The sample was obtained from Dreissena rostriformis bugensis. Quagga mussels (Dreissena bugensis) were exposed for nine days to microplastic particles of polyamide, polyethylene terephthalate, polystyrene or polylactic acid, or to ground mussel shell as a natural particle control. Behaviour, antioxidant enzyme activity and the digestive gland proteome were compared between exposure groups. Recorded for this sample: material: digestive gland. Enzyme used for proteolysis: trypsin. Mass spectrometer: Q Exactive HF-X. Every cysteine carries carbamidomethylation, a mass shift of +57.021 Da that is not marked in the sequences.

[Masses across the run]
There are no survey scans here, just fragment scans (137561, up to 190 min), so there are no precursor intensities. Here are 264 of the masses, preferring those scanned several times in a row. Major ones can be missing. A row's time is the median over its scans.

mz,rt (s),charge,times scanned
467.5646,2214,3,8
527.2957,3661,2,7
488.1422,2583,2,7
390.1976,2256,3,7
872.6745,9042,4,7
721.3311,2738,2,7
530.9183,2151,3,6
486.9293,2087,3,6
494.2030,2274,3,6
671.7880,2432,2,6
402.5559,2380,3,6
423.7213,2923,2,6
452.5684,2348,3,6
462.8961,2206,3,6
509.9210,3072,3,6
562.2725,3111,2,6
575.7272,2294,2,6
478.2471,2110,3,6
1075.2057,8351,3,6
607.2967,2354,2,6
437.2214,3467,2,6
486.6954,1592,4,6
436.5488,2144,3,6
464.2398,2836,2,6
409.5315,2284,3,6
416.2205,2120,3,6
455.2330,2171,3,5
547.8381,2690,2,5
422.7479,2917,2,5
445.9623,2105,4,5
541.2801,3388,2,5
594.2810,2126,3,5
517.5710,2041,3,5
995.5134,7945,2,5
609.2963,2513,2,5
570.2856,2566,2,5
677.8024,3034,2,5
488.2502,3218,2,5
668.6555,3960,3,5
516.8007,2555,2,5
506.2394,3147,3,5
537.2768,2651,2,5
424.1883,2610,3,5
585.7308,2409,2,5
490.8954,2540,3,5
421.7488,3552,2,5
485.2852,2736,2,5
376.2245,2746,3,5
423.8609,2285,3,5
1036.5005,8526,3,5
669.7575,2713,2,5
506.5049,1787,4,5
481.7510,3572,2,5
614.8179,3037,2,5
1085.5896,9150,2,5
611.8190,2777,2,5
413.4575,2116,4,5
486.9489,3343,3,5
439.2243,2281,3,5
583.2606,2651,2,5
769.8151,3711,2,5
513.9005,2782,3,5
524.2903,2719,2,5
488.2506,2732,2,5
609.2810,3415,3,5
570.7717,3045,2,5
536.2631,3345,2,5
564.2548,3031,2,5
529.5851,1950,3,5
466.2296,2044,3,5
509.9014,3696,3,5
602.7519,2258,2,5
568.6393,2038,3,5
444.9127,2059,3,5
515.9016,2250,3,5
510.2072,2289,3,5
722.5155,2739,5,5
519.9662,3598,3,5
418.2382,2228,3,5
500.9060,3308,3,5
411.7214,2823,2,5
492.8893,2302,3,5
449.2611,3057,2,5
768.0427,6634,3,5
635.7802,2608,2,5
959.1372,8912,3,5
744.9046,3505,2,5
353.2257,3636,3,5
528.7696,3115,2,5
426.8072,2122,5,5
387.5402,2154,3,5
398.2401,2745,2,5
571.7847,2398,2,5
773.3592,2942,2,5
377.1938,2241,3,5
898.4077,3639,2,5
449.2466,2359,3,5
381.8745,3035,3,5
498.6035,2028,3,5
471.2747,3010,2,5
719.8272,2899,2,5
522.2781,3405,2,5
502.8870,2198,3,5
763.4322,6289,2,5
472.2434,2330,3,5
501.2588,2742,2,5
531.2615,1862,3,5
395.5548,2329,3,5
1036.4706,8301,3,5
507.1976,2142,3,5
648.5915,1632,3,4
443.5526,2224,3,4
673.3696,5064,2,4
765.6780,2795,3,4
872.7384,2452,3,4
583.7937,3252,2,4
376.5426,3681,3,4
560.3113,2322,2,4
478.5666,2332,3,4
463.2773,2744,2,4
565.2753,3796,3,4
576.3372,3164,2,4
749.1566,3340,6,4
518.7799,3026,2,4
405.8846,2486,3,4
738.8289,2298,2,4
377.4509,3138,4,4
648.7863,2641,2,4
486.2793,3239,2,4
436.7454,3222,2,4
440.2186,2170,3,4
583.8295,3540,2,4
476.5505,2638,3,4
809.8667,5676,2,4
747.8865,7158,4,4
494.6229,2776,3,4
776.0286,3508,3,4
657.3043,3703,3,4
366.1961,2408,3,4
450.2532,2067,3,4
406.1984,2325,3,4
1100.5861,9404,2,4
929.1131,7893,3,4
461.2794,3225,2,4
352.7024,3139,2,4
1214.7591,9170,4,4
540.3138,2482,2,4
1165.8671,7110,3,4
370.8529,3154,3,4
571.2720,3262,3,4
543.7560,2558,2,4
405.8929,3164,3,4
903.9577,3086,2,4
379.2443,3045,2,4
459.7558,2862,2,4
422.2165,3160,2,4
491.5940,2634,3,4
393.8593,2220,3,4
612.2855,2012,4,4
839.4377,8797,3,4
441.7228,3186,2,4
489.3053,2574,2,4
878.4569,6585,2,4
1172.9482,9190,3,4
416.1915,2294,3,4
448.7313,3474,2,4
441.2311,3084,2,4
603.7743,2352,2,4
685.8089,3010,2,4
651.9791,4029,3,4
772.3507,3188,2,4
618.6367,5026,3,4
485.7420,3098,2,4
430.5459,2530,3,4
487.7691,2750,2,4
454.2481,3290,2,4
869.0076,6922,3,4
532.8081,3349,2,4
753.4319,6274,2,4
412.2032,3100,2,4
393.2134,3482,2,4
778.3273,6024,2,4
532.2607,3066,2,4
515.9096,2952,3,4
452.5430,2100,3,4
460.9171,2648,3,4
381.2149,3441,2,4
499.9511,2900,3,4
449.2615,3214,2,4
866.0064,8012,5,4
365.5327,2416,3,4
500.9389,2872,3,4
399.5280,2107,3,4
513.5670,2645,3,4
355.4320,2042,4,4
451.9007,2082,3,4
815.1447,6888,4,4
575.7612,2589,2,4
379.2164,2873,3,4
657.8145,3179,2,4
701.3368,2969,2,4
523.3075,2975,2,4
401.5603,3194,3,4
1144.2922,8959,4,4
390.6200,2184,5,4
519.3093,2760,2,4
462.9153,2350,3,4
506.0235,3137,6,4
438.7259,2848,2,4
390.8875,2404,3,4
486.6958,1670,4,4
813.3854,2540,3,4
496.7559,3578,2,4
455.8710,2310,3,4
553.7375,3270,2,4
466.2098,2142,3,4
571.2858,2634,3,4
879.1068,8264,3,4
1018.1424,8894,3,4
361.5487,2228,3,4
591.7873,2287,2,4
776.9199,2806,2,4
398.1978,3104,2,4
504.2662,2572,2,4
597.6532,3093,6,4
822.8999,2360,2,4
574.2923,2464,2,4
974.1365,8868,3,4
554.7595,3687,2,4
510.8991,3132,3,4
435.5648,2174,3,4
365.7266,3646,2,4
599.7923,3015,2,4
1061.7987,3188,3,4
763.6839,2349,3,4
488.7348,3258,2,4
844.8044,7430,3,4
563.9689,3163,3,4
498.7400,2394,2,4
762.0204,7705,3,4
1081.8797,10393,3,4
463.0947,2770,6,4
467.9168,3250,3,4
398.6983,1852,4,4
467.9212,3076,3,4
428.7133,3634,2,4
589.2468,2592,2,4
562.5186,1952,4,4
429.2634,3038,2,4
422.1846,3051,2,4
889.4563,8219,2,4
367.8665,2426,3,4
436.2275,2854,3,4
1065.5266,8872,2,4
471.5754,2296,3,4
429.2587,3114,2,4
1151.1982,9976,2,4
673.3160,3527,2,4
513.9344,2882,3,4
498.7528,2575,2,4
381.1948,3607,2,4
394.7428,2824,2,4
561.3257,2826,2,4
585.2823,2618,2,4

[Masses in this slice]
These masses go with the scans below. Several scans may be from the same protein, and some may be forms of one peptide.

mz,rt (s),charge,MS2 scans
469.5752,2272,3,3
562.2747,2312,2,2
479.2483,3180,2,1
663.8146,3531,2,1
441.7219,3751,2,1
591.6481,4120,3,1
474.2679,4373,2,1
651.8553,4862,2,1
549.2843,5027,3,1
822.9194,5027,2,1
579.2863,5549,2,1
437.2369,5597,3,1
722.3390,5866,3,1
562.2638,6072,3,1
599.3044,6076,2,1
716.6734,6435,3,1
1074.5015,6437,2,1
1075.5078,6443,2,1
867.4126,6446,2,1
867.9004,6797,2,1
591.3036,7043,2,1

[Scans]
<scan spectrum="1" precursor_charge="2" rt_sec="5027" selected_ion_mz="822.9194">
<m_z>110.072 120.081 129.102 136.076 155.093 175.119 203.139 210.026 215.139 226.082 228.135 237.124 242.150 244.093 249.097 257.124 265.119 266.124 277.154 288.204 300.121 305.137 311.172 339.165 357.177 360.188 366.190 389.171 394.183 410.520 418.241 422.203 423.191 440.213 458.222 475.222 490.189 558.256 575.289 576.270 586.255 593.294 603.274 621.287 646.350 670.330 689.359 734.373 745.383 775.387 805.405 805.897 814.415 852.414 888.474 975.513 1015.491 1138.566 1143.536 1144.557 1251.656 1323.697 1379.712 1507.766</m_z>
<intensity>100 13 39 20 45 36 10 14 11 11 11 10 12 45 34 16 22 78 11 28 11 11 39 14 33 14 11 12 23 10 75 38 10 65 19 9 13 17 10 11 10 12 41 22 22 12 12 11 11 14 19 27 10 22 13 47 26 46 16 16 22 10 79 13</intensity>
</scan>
Interpretation: HQGALYSLELDGSVR (firm)
From: Regucalcin (DPMN_192708, A0A9D4BFX8, Dreissena polymorpha)
Labelled peaks: 175.119 y1, 418.241 y4, 646.350 y6, 775.387 y7, 888.474 y8, 975.513 y9, 1138.566 y10, 1251.656 y11, 1379.712 y13, 1507.766 y14, 266.124 b2, 394.183 b4, 670.330 b6, 745.383 y14-H2O(2+), 249.097 b2-NH3, 305.137 b3-H2O, 366.190 a4, 814.415 precursor-NH3(2+), 242.150 internal GAL, 257.124 internal QGA, 277.154 internal LY, 110.072 imm H, 136.076 imm Y

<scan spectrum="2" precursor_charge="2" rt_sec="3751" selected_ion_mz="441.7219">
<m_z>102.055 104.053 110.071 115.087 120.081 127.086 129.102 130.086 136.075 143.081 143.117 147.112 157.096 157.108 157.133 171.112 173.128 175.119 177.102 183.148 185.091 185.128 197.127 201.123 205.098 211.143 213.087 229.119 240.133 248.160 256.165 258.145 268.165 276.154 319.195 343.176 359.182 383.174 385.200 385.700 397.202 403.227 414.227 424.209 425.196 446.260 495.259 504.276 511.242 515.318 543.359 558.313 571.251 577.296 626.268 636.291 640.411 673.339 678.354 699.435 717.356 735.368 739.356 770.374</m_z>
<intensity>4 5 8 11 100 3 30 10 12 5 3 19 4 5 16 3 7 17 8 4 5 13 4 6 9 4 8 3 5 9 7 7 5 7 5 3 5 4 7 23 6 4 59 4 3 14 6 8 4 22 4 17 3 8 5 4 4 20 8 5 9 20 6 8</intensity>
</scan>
Interpretation: FGTMGLEK (firm)
From: Regucalcin (DPMN_192708, A0A9D4BFX8, Dreissena polymorpha)
Labelled peaks: 147.112 y1, 276.154 y2, 446.260 y4, 577.296 y5, 735.368 y7, 205.098 b2, 129.102 y1-H2O, 130.086 y1-NH3, 258.145 y2-H2O, 717.356 y7-H2O, 359.182 y7-H2O(2+), 177.102 a2, 102.055 imm E, 104.053 imm M, 120.081 imm F

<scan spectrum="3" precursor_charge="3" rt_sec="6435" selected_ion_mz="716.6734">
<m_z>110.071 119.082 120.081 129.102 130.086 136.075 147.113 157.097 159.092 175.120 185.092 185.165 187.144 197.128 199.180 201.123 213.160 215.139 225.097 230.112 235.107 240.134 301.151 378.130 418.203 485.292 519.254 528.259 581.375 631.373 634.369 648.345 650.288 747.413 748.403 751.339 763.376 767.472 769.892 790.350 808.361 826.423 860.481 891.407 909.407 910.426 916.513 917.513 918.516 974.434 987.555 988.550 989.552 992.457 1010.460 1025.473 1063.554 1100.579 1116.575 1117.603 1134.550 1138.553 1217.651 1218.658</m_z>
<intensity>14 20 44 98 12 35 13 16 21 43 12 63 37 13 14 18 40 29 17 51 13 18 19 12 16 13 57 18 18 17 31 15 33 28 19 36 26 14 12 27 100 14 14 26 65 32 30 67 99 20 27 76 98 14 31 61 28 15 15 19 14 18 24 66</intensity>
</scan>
Interpretation: KVWAYDFDLTTGTMTNER (firm)
From: Regucalcin (DPMN_192708, A0A9D4BFX8, Dreissena polymorpha)
Labelled peaks: 175.120 y1, 418.203 y3, 519.254 y4, 650.288 y5, 751.339 y6, 808.361 y7, 909.407 y8, 1010.460 y9, 485.292 b4, 648.345 b5, 763.376 b6, 1025.473 b8, 1138.553 b9, 790.350 y7-H2O, 891.407 y8-H2O, 992.457 y9-H2O, 378.130 internal DFD, 120.081 imm F, 136.075 imm Y, 159.092 imm W

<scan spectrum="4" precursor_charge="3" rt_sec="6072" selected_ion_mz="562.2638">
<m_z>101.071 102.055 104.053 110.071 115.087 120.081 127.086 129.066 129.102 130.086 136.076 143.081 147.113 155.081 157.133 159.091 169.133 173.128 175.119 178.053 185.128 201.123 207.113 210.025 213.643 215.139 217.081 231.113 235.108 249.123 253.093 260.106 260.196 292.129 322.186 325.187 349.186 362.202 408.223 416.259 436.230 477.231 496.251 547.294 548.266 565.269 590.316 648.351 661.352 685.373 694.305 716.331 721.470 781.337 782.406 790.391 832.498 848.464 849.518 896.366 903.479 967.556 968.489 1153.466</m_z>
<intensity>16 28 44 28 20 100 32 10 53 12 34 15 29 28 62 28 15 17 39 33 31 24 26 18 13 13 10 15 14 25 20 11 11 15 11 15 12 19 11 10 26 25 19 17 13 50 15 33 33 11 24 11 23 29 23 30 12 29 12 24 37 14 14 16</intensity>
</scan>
Interpretation: unknown

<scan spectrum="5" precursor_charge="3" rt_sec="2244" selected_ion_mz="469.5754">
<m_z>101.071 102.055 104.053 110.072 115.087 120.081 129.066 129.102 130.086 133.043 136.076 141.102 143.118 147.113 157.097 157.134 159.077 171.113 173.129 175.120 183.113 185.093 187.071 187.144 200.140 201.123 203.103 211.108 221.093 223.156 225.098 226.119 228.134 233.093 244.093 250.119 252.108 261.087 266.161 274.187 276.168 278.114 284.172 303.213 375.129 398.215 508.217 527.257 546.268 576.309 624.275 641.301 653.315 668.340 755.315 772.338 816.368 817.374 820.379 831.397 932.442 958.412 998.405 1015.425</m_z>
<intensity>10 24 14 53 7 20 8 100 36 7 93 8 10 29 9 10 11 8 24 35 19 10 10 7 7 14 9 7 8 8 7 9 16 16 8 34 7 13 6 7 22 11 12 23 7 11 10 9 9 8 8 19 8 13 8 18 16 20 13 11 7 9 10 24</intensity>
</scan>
Interpretation: TTIATVDEGKDTR (fair)
From: Regucalcin (DPMN_192708, A0A9D4BFX8, Dreissena polymorpha), if the peptide is right
Labelled peaks: 175.120 y1, 276.168 y2, 576.309 y5, 820.379 y7, 546.268 y10(2+), 203.103 b2, 831.397 b8, 185.093 b2-H2O, 102.055 imm E

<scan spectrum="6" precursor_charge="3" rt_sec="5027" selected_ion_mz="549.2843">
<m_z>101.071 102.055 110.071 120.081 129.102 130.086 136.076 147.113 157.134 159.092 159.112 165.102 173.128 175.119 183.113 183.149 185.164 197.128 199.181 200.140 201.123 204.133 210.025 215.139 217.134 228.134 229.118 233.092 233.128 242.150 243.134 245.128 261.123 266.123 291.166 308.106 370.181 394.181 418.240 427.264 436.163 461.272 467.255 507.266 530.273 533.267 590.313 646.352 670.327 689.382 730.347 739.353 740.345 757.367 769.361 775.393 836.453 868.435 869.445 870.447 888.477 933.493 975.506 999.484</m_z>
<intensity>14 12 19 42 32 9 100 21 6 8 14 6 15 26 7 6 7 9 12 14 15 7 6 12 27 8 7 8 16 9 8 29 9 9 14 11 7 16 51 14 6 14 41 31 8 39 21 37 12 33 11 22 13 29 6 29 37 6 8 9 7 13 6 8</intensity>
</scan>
Interpretation: HQGALYSLELDGSVR isolated at M+1 (firm)
From: Regucalcin (DPMN_192708, A0A9D4BFX8, Dreissena polymorpha)
Labelled peaks: 175.119 y1, 418.240 y4, 533.267 y5, 646.352 y6, 775.393 y7, 888.477 y8, 975.506 y9, 266.123 b2, 394.181 b4, 507.266 b5, 670.327 b6, 757.367 b7, 870.447 b8, 999.484 b9, 245.128 b5-H2O(2+), 739.353 b7-H2O, 740.345 b7-NH3, 370.181 b7-H2O(2+), 173.128 internal SL-CO, 183.113 internal SL-H2O, 201.123 internal SL, 215.139 internal LE-CO, 229.118 internal LD, 242.150 internal GAL, 243.134 internal LE, 101.071 imm Q, 102.055 imm E, 110.071 imm H, 136.076 imm Y

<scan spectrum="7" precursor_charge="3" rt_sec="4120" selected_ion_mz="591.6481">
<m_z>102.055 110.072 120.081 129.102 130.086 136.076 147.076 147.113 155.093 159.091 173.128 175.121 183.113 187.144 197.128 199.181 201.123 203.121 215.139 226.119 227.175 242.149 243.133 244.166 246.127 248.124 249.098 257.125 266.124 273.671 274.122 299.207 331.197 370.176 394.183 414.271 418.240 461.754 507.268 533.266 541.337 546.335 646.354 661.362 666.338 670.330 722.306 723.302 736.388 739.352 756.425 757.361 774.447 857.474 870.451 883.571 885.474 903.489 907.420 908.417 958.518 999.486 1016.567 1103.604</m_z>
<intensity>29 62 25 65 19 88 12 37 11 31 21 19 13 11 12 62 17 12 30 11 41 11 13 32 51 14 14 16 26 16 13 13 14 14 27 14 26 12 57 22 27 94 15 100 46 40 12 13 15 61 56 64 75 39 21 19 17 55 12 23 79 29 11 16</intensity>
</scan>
Relative to scan 1, this peptide measures about 128.10 Da heavier. Recurring here: that scan's b2, b4 and b6. Shifted by that mass: that scan's y4 to 546.335 (y5 here), y6 to 774.447 (y7 here), y7 to 903.489 (y8 here), y8 to 1016.567 (y9 here), y9 to 1103.604 (y10 here).
Interpretation: HQGALYSLELDGSVRK (firm)
From: Regucalcin (DPMN_192708, A0A9D4BFX8, Dreissena polymorpha)
Labelled peaks: 147.113 y1, 546.335 y5, 273.671 y5(2+), 661.362 y6, 774.447 y7, 903.489 y8, 1016.567 y9, 1103.604 y10, 266.124 b2, 394.183 b4, 507.268 b5, 670.330 b6, 757.361 b7, 870.451 b8, 999.486 b9, 129.102 y1-H2O, 130.086 y1-NH3, 885.474 y8-H2O, 249.098 b2-NH3, 739.352 b7-H2O, 370.176 b7-H2O(2+), 173.128 internal SL-CO, 183.113 internal SL-H2O, 201.123 internal SL, 215.139 internal LE-CO, 242.149 internal GAL, 243.133 internal LE, 257.125 internal QGA, 102.055 imm E, 110.072 imm H, 136.076 imm Y

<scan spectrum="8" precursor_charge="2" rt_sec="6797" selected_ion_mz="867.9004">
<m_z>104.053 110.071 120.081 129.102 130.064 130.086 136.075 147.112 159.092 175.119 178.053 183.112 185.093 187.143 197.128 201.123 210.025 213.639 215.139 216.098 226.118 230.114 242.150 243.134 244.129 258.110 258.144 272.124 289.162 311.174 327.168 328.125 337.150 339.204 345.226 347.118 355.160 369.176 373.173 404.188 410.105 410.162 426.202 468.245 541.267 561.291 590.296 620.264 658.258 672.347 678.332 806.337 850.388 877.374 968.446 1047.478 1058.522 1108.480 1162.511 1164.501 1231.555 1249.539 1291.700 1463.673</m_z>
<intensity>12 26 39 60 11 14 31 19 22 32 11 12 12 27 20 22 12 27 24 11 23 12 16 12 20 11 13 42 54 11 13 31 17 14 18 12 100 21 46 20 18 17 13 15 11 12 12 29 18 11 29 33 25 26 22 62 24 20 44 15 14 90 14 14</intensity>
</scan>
Interpretation: DGVTISN[+0.9840]GLAWTDDNR (firm)
From: Regucalcin (DPMN_192708, A0A9D4BFX8, Dreissena polymorpha)
Labelled peaks: 175.119 y1, 289.162 y2, 404.188 y3, 620.264 y5, 806.337 y6, 877.374 y7, 1047.478 y9, 1162.511 y10, 1249.539 y11, 1463.673 y13, 272.124 b3, 373.173 b4, 355.160 b4-H2O, 468.245 b5-H2O, 244.129 a3, 183.112 internal VT-H2O, 187.143 internal TI-CO, 197.128 internal TI-H2O, 201.123 internal VT, 215.139 internal TI, 242.150 internal GLA, 258.144 internal GVT, 159.092 imm W

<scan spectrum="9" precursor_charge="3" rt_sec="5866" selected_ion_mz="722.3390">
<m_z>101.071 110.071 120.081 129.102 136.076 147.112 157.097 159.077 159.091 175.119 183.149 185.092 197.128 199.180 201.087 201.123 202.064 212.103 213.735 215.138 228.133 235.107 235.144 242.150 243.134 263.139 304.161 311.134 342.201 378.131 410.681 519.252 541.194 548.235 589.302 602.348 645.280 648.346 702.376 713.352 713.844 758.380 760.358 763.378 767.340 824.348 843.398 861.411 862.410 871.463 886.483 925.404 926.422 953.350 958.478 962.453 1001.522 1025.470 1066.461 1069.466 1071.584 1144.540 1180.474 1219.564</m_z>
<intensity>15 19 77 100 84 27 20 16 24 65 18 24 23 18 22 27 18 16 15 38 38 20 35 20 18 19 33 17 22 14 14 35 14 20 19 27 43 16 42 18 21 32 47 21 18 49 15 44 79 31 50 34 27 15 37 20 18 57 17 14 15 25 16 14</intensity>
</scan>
Interpretation: KVWAYDFDLTTGTM[+15.9949]TNER isolated at M+1 (firm)
From: Regucalcin (DPMN_192708, A0A9D4BFX8, Dreissena polymorpha)
Labelled peaks: 175.119 y1, 304.161 y2, 519.252 y4, 767.340 y6, 824.348 y7, 925.404 y8, 648.346 b5, 763.378 b6, 1025.470 b8, 760.358 y7-CH4SO, 861.411 y8-CH4SO, 962.453 y9-CH4SO, 378.131 internal DFD, 541.194 internal YDFD, 120.081 imm F, 136.076 imm Y, 159.091 imm W, 862.410 y8-CH4SO 13C

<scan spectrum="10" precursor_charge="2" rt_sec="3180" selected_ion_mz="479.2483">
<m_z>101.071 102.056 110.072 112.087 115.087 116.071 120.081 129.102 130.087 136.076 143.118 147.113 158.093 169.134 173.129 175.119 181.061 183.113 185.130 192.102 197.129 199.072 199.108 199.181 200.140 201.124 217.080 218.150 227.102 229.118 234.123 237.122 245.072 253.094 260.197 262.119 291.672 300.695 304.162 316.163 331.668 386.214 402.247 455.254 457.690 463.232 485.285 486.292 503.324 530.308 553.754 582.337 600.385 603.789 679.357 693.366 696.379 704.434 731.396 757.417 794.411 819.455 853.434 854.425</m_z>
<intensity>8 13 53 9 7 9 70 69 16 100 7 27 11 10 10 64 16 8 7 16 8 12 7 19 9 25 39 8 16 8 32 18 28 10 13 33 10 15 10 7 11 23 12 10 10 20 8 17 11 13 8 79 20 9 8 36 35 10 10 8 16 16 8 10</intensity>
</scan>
Interpretation: NFNPVGPGR (firm)
From: Lymphocyte expansion molecule (DPMN_105100, A0A9D4K237, Dreissena polymorpha)
Labelled peaks: 175.119 y1, 386.214 y4, 485.285 y5, 582.337 y6, 291.672 y6(2+), 696.379 y7, 262.119 b2, 158.093 y1-NH3, 679.357 y7-NH3, 234.123 a2, 112.087 imm R-NH3, 120.081 imm F

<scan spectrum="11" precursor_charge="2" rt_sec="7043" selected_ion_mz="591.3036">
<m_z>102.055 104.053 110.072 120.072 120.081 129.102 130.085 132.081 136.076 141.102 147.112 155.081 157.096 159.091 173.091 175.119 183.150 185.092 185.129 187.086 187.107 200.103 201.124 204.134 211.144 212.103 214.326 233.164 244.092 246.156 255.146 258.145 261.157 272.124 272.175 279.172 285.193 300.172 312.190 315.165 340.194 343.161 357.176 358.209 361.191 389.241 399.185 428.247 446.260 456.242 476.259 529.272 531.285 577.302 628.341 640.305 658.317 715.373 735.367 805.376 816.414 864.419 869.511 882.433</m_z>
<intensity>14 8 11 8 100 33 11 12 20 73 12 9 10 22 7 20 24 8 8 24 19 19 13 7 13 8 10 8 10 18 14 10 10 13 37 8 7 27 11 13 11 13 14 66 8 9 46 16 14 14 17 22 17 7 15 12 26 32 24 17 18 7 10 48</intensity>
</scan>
Against scan 2, the neutral mass is about 299.16 Da heavier. Recurring here: scan 2's y1, y4, y5 and y7.
Interpretation: LWFGTMGLEK (firm)
From: Regucalcin (DPMN_192708, A0A9D4BFX8, Dreissena polymorpha)
Labelled peaks: 147.112 y1, 389.241 y3, 446.260 y4, 577.302 y5, 735.367 y7, 882.433 y8, 300.172 b2, 129.102 y1-H2O, 130.085 y1-NH3, 258.145 y2-H2O, 428.247 y4-H2O, 864.419 y8-H2O, 272.175 a2, 102.055 imm E, 104.053 imm M, 120.081 imm F, 159.091 imm W

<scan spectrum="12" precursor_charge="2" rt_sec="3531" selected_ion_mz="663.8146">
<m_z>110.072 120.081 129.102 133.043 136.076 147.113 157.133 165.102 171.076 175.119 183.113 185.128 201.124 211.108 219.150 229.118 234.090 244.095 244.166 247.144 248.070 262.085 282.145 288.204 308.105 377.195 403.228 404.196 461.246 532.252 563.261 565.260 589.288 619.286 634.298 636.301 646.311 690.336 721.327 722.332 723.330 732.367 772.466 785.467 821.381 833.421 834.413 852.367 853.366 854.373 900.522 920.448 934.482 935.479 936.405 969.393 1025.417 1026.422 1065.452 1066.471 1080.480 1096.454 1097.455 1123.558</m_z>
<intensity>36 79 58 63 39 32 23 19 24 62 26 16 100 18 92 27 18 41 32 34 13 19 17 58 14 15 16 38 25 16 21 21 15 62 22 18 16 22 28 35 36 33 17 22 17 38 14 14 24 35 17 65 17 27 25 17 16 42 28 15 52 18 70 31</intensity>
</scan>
Interpretation: VFCSTLSQCPK (firm)
From: Lymphocyte expansion molecule (DPMN_105100, A0A9D4K237, Dreissena polymorpha)
Labelled peaks: 147.113 y1, 244.166 y2, 404.196 y3, 532.252 y4, 619.286 y5, 732.367 y6, 833.421 y7, 920.448 y8, 1080.480 y9, 247.144 b2, 129.102 y1-H2O, 690.336 b6-H2O, 1065.452 b9-H2O, 219.150 a2, 120.081 imm F, 133.043 imm C(cam)

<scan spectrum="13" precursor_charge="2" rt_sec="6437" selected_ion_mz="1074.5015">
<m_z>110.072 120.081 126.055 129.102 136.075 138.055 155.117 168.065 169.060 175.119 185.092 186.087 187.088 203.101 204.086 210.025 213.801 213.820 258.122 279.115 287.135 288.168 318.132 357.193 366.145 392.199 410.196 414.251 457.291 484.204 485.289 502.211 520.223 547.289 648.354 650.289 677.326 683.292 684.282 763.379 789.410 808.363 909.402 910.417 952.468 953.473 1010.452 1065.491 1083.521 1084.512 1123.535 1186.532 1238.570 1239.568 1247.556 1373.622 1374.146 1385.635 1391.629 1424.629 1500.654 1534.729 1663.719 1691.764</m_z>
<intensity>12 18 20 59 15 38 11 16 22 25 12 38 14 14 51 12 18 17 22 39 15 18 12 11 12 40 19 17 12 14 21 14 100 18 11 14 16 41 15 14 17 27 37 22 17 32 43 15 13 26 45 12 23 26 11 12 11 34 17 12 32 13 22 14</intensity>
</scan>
Same neutral mass as scan 3, in a different charge state and at about the same time. The peaks in common include scan 3's b4, b5, b6, y1, y5, y7, y8 and y9.
Interpretation: KVWAYDFDLTTGTMTNER (firm)
From: Regucalcin (DPMN_192708, A0A9D4BFX8, Dreissena polymorpha)
Labelled peaks: 175.119 y1, 650.289 y5, 808.363 y7, 909.402 y8, 1010.452 y9, 1123.535 y10, 1238.570 y11, 1385.635 y12, 1500.654 y13, 1663.719 y14, 414.251 b3, 485.289 b4, 648.354 b5, 763.379 b6, 287.135 y2-NH3, 457.291 a4, 1065.491 precursor-H2O(2+), 357.193 internal VWA, 120.081 imm F, 136.075 imm Y, 1239.568 y11 13C

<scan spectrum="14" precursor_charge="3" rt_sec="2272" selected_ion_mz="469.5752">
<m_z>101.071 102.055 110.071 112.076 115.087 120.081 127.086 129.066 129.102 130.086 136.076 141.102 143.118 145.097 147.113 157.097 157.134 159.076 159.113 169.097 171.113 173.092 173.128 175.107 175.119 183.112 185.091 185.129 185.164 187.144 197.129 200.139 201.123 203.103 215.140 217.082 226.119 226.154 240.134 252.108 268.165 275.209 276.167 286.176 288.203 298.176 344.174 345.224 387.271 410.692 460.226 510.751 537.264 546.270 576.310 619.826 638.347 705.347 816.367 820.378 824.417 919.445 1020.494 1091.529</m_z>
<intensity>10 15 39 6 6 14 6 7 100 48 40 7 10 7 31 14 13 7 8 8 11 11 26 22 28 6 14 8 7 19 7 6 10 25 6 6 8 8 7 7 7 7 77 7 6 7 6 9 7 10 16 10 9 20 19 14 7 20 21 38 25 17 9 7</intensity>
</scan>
Interpretation: TTIATVDEGKDTR (firm)
From: Regucalcin (DPMN_192708, A0A9D4BFX8, Dreissena polymorpha)
Labelled peaks: 175.119 y1, 276.167 y2, 576.310 y5, 705.347 y6, 820.378 y7, 410.692 y7(2+), 919.445 y8, 460.226 y8(2+), 1020.494 y9, 510.751 y9(2+), 1091.529 y10, 546.270 y10(2+), 203.103 b2, 344.174 y6-H2O(2+), 537.264 y10-H2O(2+), 185.091 b2-H2O, 298.176 b3-H2O, 175.107 a2, 268.165 internal TIA-H2O, 286.176 internal TIA, 102.055 imm E

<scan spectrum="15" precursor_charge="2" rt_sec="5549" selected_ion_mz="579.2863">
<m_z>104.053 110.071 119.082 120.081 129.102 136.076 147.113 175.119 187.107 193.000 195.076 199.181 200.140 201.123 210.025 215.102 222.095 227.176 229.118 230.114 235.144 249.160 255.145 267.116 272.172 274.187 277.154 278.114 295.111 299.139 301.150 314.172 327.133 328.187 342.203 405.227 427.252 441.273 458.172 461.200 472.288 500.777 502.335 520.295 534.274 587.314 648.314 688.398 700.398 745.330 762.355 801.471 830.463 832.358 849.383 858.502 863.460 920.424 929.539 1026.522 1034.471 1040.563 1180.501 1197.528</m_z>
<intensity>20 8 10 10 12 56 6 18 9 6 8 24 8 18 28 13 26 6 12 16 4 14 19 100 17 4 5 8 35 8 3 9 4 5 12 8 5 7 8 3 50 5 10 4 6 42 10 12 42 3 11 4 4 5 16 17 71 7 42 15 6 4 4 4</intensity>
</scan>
Interpretation: MYYIDSIPR (firm)
From: Regucalcin (DPMN_192708, A0A9D4BFX8, Dreissena polymorpha)
Labelled peaks: 175.119 y1, 272.172 y2, 472.288 y4, 587.314 y5, 700.398 y6, 863.460 y7, 1026.522 y8, 295.111 b2, 458.172 b3, 255.145 y2-NH3, 267.116 a2, 201.123 internal SI, 229.118 internal ID, 249.160 internal YI-CO, 277.154 internal YI, 299.139 internal YY-CO, 327.133 internal YY, 104.053 imm M, 136.076 imm Y

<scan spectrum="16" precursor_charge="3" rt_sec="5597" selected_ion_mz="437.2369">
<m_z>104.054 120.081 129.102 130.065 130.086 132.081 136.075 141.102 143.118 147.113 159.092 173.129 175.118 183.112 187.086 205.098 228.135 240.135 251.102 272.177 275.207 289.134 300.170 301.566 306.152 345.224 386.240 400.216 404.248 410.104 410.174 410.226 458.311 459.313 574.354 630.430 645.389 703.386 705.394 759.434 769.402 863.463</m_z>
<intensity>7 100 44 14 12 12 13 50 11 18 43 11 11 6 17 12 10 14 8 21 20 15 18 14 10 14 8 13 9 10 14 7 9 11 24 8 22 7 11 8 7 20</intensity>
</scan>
Relative to scan 11, the neutral mass is about 128.10 Da heavier. The peaks in common include that scan's b2 and y1. Moved by the same mass: scan 11's y4 to 574.354 (y5 here), y5 to 705.394 (y6 here), y7 to 863.463 (y8 here).
Interpretation: LWFGTMGLEKK (firm)
From: Regucalcin (DPMN_192708, A0A9D4BFX8, Dreissena polymorpha)
Labelled peaks: 147.113 y1, 275.207 y2, 404.248 y3, 574.354 y5, 705.394 y6, 863.463 y8, 300.170 b2, 129.102 y1-H2O, 130.086 y1-NH3, 386.240 y3-H2O, 272.177 a2, 205.098 internal FG, 104.054 imm M, 120.081 imm F, 159.092 imm W

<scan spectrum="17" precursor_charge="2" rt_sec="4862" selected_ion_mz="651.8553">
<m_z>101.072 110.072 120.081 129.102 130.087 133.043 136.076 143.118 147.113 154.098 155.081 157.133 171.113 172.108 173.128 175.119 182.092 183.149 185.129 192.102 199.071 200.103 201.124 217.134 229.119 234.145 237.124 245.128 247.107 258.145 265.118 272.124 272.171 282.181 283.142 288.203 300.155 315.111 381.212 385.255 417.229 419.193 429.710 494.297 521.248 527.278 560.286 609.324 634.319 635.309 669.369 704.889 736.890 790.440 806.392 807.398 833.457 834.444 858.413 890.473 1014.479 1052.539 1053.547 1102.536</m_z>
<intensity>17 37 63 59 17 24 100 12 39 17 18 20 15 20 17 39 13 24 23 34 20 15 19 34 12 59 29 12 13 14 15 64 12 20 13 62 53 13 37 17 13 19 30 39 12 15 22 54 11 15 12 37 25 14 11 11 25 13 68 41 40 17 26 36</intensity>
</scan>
Interpretation: LADLGPGQYQLK (good)
From: Lymphocyte expansion molecule (DPMN_105100, A0A9D4K237, Dreissena polymorpha)
Labelled peaks: 147.113 y1, 833.457 y7, 417.229 y7(2+), 890.473 y8, 185.129 b2, 300.155 b3, 129.102 y1-H2O, 130.087 y1-NH3, 157.133 a2, 101.072 imm Q, 136.076 imm Y

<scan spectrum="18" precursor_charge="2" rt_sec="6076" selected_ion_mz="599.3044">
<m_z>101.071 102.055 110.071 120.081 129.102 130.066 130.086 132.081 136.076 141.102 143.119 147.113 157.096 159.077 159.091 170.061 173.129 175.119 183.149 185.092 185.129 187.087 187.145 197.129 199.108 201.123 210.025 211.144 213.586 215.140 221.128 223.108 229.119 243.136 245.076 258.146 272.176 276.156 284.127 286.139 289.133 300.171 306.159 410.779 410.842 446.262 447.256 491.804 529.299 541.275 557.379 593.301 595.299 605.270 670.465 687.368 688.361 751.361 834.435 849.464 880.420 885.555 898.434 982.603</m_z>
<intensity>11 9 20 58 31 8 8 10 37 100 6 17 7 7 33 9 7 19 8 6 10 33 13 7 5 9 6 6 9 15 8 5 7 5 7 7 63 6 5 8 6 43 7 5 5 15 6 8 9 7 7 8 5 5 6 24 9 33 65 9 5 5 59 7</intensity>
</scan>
Relative to scan 11, the neutral mass is about 16.00 Da heavier. The peaks in common include that scan's b2, y1 and y4. Shifted by that mass: scan 11's y5 to 593.301, y7 to 751.361, y8 to 898.434.
Interpretation: LWFGTM[+15.9949]GLEK (firm)
From: Regucalcin (DPMN_192708, A0A9D4BFX8, Dreissena polymorpha)
Labelled peaks: 147.113 y1, 276.156 y2, 446.262 y4, 593.301 y5, 751.361 y7, 898.434 y8, 300.171 b2, 129.102 y1-H2O, 130.086 y1-NH3, 258.146 y2-H2O, 529.299 y5-CH4SO, 687.368 y7-CH4SO, 834.435 y8-CH4SO, 880.420 y8-H2O, 272.176 a2, 102.055 imm E, 120.081 imm F, 159.091 imm W

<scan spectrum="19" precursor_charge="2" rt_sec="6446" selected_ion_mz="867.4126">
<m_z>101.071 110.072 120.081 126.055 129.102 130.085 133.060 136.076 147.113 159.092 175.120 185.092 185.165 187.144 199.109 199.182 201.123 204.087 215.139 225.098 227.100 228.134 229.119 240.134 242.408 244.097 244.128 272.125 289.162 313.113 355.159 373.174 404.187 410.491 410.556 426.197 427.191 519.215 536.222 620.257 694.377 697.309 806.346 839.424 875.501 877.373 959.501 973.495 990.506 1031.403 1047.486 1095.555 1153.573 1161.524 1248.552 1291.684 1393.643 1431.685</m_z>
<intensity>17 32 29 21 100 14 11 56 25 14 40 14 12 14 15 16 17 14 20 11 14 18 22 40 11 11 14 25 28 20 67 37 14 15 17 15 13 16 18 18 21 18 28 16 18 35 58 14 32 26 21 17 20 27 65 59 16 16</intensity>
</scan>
Against scan 8, the neutral mass is about 0.98 Da lighter. Recurring here: that scan's b4, y1, y2, y3, y5, y6, y7 and y9. Shifted by that mass: that scan's y10 to 1161.524, y11 to 1248.552.
Interpretation: DGVTISNGLAWTDDNR (good)
From: Regucalcin (DPMN_192708, A0A9D4BFX8, Dreissena polymorpha)
Labelled peaks: 175.120 y1, 289.162 y2, 404.187 y3, 519.215 y4, 620.257 y5, 806.346 y6, 877.373 y7, 1047.486 y9, 1161.524 y10, 1248.552 y11, 272.125 b3, 373.174 b4, 355.159 b4-H2O, 839.424 b9-H2O, 244.128 a3, 159.092 imm W

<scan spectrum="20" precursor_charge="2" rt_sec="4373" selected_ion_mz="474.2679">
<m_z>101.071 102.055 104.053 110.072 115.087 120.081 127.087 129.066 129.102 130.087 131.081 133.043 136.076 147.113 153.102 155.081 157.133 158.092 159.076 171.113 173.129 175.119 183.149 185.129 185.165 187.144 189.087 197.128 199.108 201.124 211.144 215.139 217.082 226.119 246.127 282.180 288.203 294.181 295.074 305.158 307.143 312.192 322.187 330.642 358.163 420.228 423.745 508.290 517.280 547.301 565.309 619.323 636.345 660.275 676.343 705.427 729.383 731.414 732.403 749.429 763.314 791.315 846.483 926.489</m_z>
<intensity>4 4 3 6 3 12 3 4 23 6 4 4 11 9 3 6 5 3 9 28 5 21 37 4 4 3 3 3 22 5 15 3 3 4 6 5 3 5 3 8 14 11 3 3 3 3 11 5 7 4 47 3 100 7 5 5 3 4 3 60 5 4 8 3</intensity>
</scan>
Interpretation: TPLAGSVFR (firm)
From: Regucalcin (DPMN_192708, A0A9D4BFX8, Dreissena polymorpha)
Labelled peaks: 175.119 y1, 322.187 y2, 508.290 y4, 565.309 y5, 636.345 y6, 749.429 y7, 846.483 y8, 423.745 y8(2+), 199.108 b2, 312.192 b3, 158.092 y1-NH3, 305.158 y2-NH3, 547.301 y5-H2O, 619.323 y6-NH3, 731.414 y7-H2O, 732.403 y7-NH3, 294.181 b3-H2O, 171.113 a2, 101.071 internal AG-CO, 129.066 internal AG, 157.133 internal LA-CO, 183.149 internal PL-CO, 185.129 internal LA, 211.144 internal PL, 282.180 internal PLA, 120.081 imm F

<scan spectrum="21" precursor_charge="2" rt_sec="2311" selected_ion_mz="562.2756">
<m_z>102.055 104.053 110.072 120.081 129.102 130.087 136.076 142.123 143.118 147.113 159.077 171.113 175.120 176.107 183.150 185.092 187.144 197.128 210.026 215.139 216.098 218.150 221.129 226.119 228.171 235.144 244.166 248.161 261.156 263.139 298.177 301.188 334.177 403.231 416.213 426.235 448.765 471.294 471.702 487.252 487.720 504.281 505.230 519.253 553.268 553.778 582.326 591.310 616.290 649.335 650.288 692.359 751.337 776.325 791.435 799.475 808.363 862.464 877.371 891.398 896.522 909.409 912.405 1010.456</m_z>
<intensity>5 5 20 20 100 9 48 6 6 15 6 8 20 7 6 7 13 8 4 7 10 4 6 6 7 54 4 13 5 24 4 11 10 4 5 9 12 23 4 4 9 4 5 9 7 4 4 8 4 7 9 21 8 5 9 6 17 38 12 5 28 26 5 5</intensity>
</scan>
Relative to scan 13, this peptide measures about 1024.45 Da lighter. Shared peaks include that scan's y1, y5, y7, y8 and y9.
Interpretation: LTTGTMTNER (firm)
From: Regucalcin (DPMN_192708, A0A9D4BFX8, Dreissena polymorpha)
Labelled peaks: 175.120 y1, 519.253 y4, 650.288 y5, 751.337 y6, 808.363 y7, 909.409 y8, 1010.456 y9, 215.139 b2, 891.398 y8-H2O, 197.128 b2-H2O, 298.177 b3-H2O, 187.144 a2, 553.268 precursor-H2O(2+), 102.055 imm E, 104.053 imm M

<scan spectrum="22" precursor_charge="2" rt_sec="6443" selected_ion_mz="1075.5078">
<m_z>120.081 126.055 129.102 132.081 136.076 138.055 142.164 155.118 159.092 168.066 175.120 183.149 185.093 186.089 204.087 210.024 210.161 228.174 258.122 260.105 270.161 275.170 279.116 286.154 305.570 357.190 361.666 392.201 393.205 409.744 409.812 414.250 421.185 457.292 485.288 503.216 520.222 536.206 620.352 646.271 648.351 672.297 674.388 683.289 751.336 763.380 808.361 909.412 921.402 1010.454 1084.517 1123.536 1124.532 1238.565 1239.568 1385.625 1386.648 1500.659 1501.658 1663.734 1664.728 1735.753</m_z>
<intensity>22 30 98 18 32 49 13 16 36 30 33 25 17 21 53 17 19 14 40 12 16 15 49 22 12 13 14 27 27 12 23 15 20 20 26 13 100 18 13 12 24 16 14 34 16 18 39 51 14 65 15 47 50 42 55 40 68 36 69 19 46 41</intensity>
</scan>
Interpretation: KVWAYDFDLTTGTMTNER isolated at M+2 (firm)
From: Regucalcin (DPMN_192708, A0A9D4BFX8, Dreissena polymorpha)
Labelled peaks: 175.120 y1, 751.336 y6, 808.361 y7, 909.412 y8, 1010.454 y9, 1123.536 y10, 1238.565 y11, 1385.625 y12, 1500.659 y13, 1663.734 y14, 228.174 b2, 414.250 b3, 485.288 b4, 648.351 b5, 763.380 b6, 286.154 y2-H2O, 210.161 b2-H2O, 457.292 a4, 620.352 a5, 357.190 internal VWA, 421.185 internal WAY, 120.081 imm F, 136.076 imm Y, 159.092 imm W, 1124.532 y10 13C, 1239.568 y11 13C, 1501.658 y13 13C, 1664.728 y14 13C

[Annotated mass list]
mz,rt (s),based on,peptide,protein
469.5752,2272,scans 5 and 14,TTIATVDEGKDTR,Regucalcin (A0A9D4BFX8)
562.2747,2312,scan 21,LTTGTMTNER,Regucalcin (A0A9D4BFX8)
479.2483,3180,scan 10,NFNPVGPGR,Lymphocyte expansion molecule (A0A9D4K237)
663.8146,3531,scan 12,VFCSTLSQCPK,Lymphocyte expansion molecule (A0A9D4K237)
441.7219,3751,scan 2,FGTMGLEK,Regucalcin (A0A9D4BFX8)
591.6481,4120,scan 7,HQGALYSLELDGSVRK,Regucalcin (A0A9D4BFX8)
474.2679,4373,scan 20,TPLAGSVFR,Regucalcin (A0A9D4BFX8)
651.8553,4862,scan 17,LADLGPGQYQLK,Lymphocyte expansion molecule (A0A9D4K237)
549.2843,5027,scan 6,HQGALYSLELDGSVR isolated at M+1,Regucalcin (A0A9D4BFX8)
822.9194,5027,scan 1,HQGALYSLELDGSVR,Regucalcin (A0A9D4BFX8)
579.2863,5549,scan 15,MYYIDSIPR,Regucalcin (A0A9D4BFX8)
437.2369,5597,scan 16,LWFGTMGLEKK,Regucalcin (A0A9D4BFX8)
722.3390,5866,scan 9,KVWAYDFDLTTGTM[+15.9949]TNER isolated at M+1,Regucalcin (A0A9D4BFX8)
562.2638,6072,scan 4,unknown,-
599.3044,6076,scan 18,LWFGTM[+15.9949]GLEK,Regucalcin (A0A9D4BFX8)
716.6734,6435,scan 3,KVWAYDFDLTTGTMTNER,Regucalcin (A0A9D4BFX8)
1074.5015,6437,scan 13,KVWAYDFDLTTGTMTNER,Regucalcin (A0A9D4BFX8)
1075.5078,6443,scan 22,KVWAYDFDLTTGTMTNER isolated at M+2,Regucalcin (A0A9D4BFX8)
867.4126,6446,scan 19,DGVTISNGLAWTDDNR,Regucalcin (A0A9D4BFX8)
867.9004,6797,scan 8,DGVTISN[+0.9840]GLAWTDDNR,Regucalcin (A0A9D4BFX8)
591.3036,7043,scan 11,LWFGTMGLEK,Regucalcin (A0A9D4BFX8)

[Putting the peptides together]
- Scans 1, 2, 3, 6, 7, 8, 9, 11, 13, 14, 15, 16, 18, 19, 20, 21 and 22: 11 peptides of Regucalcin (DPMN_192708, A0A9D4BFX8, Dreissena polymorpha). These scans cover residues 86-98, 110-120, 127-142, 145-160, 162-188 and 280-288 of its 304 residues. Scan 5 may belong here too.
- Scans 10, 12 and 17: 3 peptides of Lymphocyte expansion molecule (DPMN_105100, A0A9D4K237, Dreissena polymorpha). These scans cover residues 239-250, 281-291 and 335-343 of its 423 residues.